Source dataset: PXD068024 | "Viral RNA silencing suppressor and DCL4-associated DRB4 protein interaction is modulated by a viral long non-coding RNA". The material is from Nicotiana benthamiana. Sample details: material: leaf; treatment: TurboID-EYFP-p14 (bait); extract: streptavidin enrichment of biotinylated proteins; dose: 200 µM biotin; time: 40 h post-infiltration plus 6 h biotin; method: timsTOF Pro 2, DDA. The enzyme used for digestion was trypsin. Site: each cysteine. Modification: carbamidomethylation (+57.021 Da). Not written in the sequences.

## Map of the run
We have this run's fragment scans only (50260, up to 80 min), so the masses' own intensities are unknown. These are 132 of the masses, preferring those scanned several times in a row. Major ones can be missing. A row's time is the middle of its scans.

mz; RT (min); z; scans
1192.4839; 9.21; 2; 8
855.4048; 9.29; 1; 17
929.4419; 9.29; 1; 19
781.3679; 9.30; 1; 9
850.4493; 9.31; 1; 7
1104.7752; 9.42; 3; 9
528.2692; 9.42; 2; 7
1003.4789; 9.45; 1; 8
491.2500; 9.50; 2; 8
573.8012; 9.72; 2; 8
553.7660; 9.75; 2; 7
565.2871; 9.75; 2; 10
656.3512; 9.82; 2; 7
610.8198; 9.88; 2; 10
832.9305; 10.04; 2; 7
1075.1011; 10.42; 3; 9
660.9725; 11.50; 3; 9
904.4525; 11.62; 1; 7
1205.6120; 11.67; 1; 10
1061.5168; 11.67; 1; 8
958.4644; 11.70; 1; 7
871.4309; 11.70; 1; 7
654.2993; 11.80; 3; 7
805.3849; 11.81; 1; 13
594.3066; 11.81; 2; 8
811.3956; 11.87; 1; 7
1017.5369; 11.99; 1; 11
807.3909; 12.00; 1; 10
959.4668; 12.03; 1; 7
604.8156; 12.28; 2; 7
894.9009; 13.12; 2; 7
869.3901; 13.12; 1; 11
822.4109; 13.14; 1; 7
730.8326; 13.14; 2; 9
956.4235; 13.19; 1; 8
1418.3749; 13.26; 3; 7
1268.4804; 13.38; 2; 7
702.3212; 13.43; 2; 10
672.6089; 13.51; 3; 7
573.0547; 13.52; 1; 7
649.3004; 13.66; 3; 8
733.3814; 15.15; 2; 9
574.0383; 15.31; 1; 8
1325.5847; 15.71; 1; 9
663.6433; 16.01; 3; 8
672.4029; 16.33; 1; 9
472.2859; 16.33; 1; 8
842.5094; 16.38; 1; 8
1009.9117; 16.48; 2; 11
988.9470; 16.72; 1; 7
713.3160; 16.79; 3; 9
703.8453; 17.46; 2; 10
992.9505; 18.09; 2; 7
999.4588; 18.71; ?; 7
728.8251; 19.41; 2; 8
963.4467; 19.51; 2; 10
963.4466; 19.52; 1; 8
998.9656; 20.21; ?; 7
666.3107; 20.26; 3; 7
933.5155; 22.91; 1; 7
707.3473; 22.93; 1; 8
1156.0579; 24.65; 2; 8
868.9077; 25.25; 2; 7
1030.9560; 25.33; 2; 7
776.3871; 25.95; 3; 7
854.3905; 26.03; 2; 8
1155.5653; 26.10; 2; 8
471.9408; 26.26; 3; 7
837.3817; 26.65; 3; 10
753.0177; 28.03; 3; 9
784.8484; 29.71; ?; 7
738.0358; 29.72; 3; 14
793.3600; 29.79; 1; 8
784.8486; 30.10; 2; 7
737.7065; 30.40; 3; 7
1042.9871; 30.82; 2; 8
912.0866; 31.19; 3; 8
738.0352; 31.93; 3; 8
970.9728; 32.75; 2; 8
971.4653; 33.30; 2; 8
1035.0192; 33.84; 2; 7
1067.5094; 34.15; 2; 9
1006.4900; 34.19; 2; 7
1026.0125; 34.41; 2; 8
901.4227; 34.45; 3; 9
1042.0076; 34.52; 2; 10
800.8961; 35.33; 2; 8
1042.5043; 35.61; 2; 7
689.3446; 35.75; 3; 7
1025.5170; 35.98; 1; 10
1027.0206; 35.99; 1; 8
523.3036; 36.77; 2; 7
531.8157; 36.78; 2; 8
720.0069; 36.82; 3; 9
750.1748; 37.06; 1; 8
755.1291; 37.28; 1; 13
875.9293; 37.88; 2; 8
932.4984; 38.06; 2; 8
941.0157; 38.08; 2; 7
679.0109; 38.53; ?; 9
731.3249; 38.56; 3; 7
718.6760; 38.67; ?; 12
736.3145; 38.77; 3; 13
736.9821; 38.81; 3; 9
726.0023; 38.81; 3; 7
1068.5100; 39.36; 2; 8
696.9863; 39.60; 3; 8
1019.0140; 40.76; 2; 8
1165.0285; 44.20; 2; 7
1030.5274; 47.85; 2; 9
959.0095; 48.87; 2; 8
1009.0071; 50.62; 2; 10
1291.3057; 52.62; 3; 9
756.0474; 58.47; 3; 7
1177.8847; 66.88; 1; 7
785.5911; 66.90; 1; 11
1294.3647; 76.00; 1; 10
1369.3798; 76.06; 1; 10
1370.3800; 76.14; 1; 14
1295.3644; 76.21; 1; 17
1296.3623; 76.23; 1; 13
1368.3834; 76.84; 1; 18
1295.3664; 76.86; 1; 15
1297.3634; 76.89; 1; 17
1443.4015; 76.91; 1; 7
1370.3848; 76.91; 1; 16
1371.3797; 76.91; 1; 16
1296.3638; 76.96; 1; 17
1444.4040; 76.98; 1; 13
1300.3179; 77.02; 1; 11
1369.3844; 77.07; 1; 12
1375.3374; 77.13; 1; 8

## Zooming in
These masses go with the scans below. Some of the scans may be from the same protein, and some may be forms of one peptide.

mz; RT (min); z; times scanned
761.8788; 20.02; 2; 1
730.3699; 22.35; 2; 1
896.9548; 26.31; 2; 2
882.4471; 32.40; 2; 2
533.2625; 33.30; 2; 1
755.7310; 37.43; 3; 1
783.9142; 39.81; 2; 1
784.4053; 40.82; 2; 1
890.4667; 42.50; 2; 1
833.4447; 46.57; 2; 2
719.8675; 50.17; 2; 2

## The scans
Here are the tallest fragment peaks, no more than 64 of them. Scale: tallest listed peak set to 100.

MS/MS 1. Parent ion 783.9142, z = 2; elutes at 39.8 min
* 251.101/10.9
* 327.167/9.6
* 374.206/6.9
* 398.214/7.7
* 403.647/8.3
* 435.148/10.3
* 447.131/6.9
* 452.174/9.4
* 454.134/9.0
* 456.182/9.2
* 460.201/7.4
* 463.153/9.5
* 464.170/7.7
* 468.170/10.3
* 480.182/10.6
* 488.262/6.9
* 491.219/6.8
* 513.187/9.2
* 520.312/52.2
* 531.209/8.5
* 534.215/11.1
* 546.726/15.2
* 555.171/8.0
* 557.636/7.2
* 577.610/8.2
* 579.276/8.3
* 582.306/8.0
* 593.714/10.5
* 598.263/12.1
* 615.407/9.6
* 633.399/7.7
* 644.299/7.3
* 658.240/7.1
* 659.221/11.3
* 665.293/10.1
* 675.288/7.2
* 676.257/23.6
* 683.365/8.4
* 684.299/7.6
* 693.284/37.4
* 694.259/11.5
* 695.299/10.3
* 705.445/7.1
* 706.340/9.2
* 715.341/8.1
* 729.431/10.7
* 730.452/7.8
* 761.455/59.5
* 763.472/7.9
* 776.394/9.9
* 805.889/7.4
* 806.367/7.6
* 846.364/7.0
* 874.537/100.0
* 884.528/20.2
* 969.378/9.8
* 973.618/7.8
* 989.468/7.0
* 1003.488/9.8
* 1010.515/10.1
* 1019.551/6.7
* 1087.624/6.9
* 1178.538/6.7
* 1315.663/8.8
Putative peptide: SDYNNVIGALPYLK, probability 0.90
Peak assignments: y4 at 520.312, y5 at 633.399, y7 at 761.455, y8 at 874.537, y9 at 973.618, b6 at 693.284, b7 at 806.367, b4-NH3 at 463.153, b6-NH3 at 676.257, b8-NH3 at 846.364, a6 at 665.293, internal LPY at 374.206

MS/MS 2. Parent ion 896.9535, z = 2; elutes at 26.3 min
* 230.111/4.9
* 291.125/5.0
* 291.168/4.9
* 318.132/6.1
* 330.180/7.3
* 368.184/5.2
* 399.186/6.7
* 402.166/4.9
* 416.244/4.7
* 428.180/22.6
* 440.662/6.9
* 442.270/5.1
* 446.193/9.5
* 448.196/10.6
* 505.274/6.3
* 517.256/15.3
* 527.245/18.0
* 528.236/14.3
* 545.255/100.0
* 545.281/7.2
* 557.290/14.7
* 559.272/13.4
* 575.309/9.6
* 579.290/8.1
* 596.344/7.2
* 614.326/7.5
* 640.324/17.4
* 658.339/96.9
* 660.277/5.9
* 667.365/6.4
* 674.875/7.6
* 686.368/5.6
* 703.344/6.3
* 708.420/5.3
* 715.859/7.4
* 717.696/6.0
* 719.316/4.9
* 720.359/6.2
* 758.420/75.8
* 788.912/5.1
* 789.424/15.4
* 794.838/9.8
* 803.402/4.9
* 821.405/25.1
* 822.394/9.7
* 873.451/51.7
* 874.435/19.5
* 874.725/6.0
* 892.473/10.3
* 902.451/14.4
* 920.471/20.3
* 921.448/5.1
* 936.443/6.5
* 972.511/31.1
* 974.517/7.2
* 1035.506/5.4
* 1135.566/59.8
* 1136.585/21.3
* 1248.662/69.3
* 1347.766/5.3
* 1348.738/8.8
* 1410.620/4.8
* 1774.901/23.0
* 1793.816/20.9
Putative peptide: TDTQVIYVDPTTGNLR, probability 0.99
Peak assignments: y7 at 758.420, y8 at 873.451, y9 at 972.511, y10 at 1135.566, y11 at 1248.662, y14++ at 788.912, b3 at 318.132, b4 at 446.193, b5 at 545.255, b6 at 658.339, b7 at 821.405, b8 at 920.471, b9 at 1035.506, b4-H2O at 428.180, b5-H2O at 527.245, b5-NH3 at 528.236, b6-H2O at 640.324, b7-H2O at 803.402, b8-H2O at 902.451, a8 at 892.473, internal TQVI at 442.270

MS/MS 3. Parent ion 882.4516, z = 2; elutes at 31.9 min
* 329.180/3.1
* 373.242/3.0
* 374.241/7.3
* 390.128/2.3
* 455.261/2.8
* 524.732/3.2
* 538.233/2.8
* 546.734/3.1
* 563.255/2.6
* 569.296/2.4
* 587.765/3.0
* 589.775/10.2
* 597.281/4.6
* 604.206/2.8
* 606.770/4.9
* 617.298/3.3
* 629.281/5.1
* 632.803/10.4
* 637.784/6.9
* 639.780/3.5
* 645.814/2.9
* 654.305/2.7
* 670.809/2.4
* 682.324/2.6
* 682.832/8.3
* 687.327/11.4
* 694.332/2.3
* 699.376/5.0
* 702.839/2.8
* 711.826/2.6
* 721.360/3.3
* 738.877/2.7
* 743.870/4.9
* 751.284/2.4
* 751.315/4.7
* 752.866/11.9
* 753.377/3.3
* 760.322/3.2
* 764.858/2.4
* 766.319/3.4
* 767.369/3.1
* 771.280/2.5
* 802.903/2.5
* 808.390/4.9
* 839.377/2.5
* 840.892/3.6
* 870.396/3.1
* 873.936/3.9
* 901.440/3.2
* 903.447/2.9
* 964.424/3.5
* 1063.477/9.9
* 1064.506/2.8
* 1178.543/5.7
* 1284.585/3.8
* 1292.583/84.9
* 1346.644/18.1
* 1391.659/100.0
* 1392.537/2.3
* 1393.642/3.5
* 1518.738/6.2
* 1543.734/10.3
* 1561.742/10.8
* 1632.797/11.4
Putative peptide: TVQVDRSDYNNVIGAL, probability 0.99
Peak assignments: y4 at 373.242, b3 at 329.180, b6 at 699.376, b8 at 901.440, b9 at 1064.506, b10 at 1178.543, b10++ at 589.775, b11 at 1292.583, b12 at 1391.659, b13++ at 752.866, b14 at 1561.742, b15 at 1632.797, b11-H2O++ at 637.784, b12-H2O++ at 687.327, b13-H2O++ at 743.870, b14-H2O at 1543.734, b15-NH3++ at 808.390, p-NH3++ at 873.936

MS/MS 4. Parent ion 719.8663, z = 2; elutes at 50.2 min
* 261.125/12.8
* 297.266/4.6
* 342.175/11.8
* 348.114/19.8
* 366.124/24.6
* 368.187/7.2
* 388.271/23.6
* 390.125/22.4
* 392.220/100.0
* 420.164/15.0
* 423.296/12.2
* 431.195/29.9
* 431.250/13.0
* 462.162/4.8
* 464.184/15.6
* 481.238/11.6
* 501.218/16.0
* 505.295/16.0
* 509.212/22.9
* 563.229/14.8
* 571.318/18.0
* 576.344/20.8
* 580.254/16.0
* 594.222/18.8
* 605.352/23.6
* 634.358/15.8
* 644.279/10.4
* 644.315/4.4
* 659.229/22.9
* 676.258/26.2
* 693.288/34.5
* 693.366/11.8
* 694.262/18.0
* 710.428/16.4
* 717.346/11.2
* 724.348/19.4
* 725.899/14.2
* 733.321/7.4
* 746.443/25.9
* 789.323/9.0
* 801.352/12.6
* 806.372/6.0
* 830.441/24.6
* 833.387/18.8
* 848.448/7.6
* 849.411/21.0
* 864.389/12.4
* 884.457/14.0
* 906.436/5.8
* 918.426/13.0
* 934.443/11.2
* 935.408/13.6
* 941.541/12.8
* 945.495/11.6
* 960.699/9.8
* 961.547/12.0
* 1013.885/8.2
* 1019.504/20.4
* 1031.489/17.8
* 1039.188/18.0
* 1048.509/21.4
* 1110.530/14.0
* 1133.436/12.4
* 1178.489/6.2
Relative to scan 1, this peptide measures about 128.10 Da lighter. Recurring here: that scan's b6 and b7. Moved by the same mass: scan 1's y4 to 392.220 (y3 here), y5 to 505.295 (y4 here), y8 to 746.443 (y7 here).
Putative peptide: SDYNNVIGALPYL, probability 0.99
Peak assignments: y3 at 392.220, y4 at 505.295, y5 at 576.344, y7 at 746.443, b3 at 366.124, b5 at 594.222, b6 at 693.288, b7 at 806.372, b9 at 934.443, b3-H2O at 348.114, b4-H2O at 462.162, b6-NH3 at 676.258, a9 at 906.436

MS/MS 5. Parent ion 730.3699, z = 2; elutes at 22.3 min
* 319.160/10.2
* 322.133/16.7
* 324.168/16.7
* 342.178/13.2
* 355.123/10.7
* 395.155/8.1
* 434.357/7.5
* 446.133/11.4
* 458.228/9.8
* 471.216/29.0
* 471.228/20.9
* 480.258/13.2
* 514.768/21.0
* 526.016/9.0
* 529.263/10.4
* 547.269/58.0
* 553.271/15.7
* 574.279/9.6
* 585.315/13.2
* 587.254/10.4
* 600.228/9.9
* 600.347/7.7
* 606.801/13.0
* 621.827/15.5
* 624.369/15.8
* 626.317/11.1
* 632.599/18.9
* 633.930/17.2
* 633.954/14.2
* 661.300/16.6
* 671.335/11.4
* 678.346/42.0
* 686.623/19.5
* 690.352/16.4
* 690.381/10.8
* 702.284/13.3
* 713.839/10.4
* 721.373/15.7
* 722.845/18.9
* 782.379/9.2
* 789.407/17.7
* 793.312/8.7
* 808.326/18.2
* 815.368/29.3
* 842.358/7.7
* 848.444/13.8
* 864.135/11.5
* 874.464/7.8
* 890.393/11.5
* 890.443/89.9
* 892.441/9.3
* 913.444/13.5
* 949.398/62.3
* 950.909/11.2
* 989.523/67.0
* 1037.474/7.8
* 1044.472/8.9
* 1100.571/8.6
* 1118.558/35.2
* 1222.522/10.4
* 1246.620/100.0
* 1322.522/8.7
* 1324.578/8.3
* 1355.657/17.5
Putative peptide: NVQEVTELDIDGK, probability 0.99
Peak assignments: y3 at 319.160, y5 at 547.269, y7 at 789.407, y8 at 890.443, y9 at 989.523, y10 at 1118.558, y11 at 1246.620, b3 at 342.178, b4 at 471.216, b6 at 671.335, y5-H2O at 529.263, b3-H2O at 324.168, b5-NH3 at 553.271, b7-H2O at 782.379, p-H2O++ at 721.373, internal QEVT at 458.228

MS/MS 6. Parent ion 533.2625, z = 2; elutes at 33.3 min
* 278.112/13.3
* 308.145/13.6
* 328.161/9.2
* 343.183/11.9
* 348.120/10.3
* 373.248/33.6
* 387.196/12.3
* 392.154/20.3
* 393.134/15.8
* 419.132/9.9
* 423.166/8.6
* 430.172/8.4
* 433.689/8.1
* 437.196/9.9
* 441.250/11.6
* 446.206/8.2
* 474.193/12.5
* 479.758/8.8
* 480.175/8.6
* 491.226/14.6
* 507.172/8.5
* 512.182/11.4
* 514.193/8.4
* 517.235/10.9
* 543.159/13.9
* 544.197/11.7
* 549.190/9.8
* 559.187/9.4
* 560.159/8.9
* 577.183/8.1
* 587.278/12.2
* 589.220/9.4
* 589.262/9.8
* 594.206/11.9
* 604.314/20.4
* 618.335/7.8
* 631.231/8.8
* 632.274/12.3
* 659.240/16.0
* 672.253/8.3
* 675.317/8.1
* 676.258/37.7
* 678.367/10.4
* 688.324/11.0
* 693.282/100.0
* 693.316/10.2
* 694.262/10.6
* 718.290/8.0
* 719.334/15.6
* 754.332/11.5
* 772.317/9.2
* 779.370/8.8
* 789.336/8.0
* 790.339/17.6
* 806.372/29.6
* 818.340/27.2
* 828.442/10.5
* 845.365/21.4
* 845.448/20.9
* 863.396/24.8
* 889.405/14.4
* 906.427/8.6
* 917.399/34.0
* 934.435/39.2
Relative to scan 4, the neutral mass is about 373.21 Da lighter. Shared peaks include scan 4's b6, b7 and b9.
Putative peptide: SDYNNVIGAL, probability 0.99
Peak assignments: y4 at 373.248, b4 at 480.175, b5 at 594.206, b6 at 693.282, b7 at 806.372, b8 at 863.396, b9 at 934.435, b3-H2O at 348.120, b5-NH3 at 577.183, b6-NH3 at 676.258, b7-NH3 at 789.336, b8-H2O at 845.365, b9-NH3 at 917.399, internal NNV at 328.161, internal NNVI at 441.250, internal YNNV at 491.226

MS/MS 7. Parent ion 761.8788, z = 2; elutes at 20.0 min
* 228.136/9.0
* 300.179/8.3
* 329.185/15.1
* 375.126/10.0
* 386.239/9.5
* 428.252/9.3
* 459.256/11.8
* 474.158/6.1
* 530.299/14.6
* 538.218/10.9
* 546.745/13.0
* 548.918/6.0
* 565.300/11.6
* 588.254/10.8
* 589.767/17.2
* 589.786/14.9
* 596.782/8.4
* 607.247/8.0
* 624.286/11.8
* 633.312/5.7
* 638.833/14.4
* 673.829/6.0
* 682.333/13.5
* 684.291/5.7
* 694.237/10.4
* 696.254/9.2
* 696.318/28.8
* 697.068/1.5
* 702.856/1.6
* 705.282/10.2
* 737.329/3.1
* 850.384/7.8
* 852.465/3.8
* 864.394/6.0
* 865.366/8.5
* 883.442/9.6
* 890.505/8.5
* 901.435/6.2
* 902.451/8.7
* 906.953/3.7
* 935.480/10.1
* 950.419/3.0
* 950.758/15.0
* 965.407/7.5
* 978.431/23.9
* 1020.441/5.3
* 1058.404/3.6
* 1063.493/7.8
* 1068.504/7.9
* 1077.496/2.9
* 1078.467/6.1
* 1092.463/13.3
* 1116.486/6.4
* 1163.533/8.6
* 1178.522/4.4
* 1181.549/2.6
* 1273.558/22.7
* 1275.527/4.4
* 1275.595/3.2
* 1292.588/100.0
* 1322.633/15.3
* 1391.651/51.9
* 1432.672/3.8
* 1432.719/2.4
Compared with scan 3, this peptide measures about 241.15 Da lighter. Shared peaks include scan 3's b3, b8, b10, b10++, b11 and b12.
Putative peptide: TVQVDRSDYNNVI, probability 0.99
Peak assignments: y4 at 459.256, y11 at 1322.633, b3 at 329.185, b4 at 428.252, b8 at 901.435, b10 at 1178.522, b10++ at 589.767, b11 at 1292.588, b12 at 1391.651, b12++ at 696.318, y9-H2O at 1077.496, y9-NH3 at 1078.467, b8-H2O at 883.442

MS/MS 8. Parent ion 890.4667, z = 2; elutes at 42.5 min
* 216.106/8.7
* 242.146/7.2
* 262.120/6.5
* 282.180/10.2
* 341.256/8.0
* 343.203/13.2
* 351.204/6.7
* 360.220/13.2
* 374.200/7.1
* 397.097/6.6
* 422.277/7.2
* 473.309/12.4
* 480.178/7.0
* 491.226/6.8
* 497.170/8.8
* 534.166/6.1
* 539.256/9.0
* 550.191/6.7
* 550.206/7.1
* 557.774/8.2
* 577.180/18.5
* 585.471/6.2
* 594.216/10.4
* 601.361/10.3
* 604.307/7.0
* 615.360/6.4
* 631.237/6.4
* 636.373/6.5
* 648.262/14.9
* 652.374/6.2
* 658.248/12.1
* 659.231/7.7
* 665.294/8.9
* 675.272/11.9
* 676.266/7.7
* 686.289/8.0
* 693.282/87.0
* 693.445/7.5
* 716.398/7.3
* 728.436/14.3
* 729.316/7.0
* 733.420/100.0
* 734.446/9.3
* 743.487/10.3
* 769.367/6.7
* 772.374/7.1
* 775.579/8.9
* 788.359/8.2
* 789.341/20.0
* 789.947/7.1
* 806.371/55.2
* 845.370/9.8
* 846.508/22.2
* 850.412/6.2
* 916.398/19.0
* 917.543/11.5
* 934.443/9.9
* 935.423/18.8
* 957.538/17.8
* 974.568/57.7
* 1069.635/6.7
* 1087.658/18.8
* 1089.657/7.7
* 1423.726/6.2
Relative to scan 1, this peptide measures about 213.10 Da heavier. The peaks in common include that scan's b6 and b7. Shifted by that mass: that scan's y4 to 733.420 (y6 here), y5 to 846.508 (y7 here), y7 to 974.568 (y9 here), y8 to 1087.658 (y10 here).
Putative peptide: SDYNNVIGALPYLKVN, probability 0.99
Peak assignments: y3 at 360.220, y4 at 473.309, y5 at 636.373, y6 at 733.420, y7 at 846.508, y8 at 917.543, y9 at 974.568, y10 at 1087.658, b4 at 480.178, b5 at 594.216, b6 at 693.282, b7 at 806.371, b9 at 934.443, y3-NH3 at 343.203, y6-NH3 at 716.398, y9-NH3 at 957.538, b5-NH3 at 577.180, b6-H2O at 675.272, b6-NH3 at 676.266, b7-H2O at 788.359, b7-NH3 at 789.341, b8-H2O at 845.370, b9-H2O at 916.398, a6 at 665.294, internal ALP at 282.180, internal LKV at 341.256, internal YNNV at 491.226

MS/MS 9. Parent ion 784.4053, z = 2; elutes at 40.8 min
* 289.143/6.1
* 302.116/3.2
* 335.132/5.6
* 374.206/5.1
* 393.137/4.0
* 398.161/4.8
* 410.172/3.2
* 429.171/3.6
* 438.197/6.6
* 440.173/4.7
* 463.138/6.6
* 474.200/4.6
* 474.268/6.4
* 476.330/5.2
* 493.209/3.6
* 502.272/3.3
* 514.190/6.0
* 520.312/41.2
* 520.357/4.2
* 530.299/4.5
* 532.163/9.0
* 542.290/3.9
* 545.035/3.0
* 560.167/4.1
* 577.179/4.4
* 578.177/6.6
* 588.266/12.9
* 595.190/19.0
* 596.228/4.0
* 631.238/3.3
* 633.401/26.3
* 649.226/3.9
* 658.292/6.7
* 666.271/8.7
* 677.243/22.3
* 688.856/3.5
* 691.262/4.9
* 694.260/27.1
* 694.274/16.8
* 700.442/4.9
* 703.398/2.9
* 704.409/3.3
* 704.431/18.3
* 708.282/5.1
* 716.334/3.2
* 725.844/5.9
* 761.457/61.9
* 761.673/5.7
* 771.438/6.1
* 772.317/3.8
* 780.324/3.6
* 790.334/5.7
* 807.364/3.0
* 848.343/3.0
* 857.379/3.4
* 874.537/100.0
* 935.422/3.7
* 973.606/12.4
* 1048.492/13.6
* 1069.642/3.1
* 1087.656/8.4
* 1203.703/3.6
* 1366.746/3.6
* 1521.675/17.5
Against scan 1, the neutral mass is about 0.98 Da heavier. Shared peaks include scan 1's y4, y5, y7, y8 and y9. Shifted by that mass: that scan's b6 to 694.274, b7 to 807.364.
Putative peptide: SDYN(+0.98)NVIGALPYLK, probability 0.90
Peak assignments: y4 at 520.312, y5 at 633.401, y6 at 704.431, y7 at 761.457, y8 at 874.537, y9 at 973.606, y10 at 1087.656, b5 at 595.190, b6 at 694.274, b7 at 807.364, b9 at 935.422, b10 at 1048.492, b4-H2O at 463.138, b5-H2O at 577.179, b5-NH3 at 578.177, b6-NH3 at 677.243, b7-NH3 at 790.334, a6 at 666.271, internal LPY at 374.206

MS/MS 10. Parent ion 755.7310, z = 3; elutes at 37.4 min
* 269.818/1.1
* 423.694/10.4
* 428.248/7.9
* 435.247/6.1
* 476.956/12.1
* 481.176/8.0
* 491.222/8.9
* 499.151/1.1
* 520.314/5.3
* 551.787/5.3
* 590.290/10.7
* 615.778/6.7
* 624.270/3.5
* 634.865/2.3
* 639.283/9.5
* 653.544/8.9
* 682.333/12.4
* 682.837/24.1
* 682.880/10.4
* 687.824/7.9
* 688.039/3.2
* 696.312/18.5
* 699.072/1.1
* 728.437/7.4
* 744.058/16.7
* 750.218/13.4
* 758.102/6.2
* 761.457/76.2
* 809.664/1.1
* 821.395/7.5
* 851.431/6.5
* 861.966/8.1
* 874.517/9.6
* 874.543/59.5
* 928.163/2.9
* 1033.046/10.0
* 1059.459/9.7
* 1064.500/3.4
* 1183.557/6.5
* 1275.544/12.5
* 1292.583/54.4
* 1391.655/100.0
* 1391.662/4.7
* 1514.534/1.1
Relative to scan 3, this peptide measures about 501.28 Da heavier. Recurring here: scan 3's b9, b11 and b12. Shifted by that mass: scan 3's y4 to 874.543 (y8 here).
Putative peptide: TVQVDRSDYNNVIGALPYLK, probability 0.90
Peak assignments: y4 at 520.314, y7 at 761.457, y8 at 874.543, y12++ at 682.880, y15++ at 861.966, y18++ at 1033.046, b4 at 428.248, b9 at 1064.500, b11 at 1292.583, b12 at 1391.655, b11-NH3 at 1275.544, b12-NH3++ at 687.824, internal YNNV at 491.222

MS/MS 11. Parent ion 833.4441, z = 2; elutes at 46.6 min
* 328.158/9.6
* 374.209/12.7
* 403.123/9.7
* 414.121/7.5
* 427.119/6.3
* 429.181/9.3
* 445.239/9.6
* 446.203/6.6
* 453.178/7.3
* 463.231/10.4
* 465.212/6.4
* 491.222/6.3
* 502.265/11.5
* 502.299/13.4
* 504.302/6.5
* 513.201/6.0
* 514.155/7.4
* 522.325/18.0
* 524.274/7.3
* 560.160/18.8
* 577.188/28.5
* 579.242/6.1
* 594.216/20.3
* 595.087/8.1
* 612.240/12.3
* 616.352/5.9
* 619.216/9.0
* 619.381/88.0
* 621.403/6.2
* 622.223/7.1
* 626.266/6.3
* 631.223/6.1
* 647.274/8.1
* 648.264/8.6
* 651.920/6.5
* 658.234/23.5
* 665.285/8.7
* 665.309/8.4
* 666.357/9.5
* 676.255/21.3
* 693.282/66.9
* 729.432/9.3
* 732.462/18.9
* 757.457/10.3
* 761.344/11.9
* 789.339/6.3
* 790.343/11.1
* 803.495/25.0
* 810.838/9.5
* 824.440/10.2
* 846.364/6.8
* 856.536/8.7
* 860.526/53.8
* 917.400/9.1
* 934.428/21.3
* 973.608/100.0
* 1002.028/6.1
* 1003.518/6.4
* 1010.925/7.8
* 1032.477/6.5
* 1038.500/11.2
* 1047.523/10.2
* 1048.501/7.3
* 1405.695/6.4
Compared with scan 1, the neutral mass is about 99.06 Da heavier. Shared peaks include scan 1's b6. Moved by the same mass: that scan's y4 to 619.381 (y5 here), y5 to 732.462 (y6 here), y7 to 860.526 (y8 here), y8 to 973.608 (y9 here).
Putative peptide: SDYNNVIGALPYLKV, probability 0.99
Peak assignments: y4 at 522.325, y5 at 619.381, y6 at 732.462, y7 at 803.495, y8 at 860.526, y9 at 973.608, b5 at 594.216, b6 at 693.282, b9 at 934.428, b10 at 1047.523, b5-NH3 at 577.188, b6-NH3 at 676.255, b7-NH3 at 789.339, b8-NH3 at 846.364, b9-NH3 at 917.400, a6 at 665.285, p-H2O++ at 824.440, internal LPY at 374.209, internal YNNV at 491.222, internal PYLK at 502.299

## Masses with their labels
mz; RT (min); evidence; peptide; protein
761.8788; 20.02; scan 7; TVQVDRSDYNNVI; 50S ribosomal protein L35 (A0A1U7YMV5)
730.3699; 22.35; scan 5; NVQEVTELDIDGK; Phosphoinositide phosphatase SAC9 isoform X1 (A0AC58RSZ8)
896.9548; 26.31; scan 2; TDTQVIYVDPTTGNLR; Phosphoinositide phosphatase SAC9 isoform X1 (A0AC58RSZ8)
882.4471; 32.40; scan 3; TVQVDRSDYNNVIGAL; 50S ribosomal protein L35 (A0A1U7YMV5)
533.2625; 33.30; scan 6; SDYNNVIGAL; 50S ribosomal protein L35 (A0A1U7YMV5)
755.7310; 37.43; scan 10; TVQVDRSDYNNVIGALPYLK; 50S ribosomal protein L35 (A0A1U7YMV5)
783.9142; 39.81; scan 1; SDYNNVIGALPYLK; 50S ribosomal protein L35 (A0A1U7YMV5)
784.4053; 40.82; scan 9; SDYN(+0.98)NVIGALPYLK; 50S ribosomal protein L35 (A0A1U7YMV5)
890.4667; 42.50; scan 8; SDYNNVIGALPYLKVN; 50S ribosomal protein L35 (A0A1U7YMV5)
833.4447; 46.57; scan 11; SDYNNVIGALPYLKV; 50S ribosomal protein L35 (A0A1U7YMV5)
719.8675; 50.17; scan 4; SDYNNVIGALPYL; 50S ribosomal protein L35 (A0A1U7YMV5)

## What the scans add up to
- Scans 1, 3, 4, 6, 7, 8, 9, 10 and 11: 8 peptides of 50S ribosomal protein L35 (LOC104246457, A0A1U7YMV5, Nicotiana sylvestris). These scans cover residues 131-152 of its 155 residues.
- Scans 2 and 5: 2 peptides of Phosphoinositide phosphatase SAC9 isoform X1 (LOC107817952, A0AC58RSZ8, Nicotiana tabacum). These scans cover residues 33-48 and 142-154 of its 1618 residues.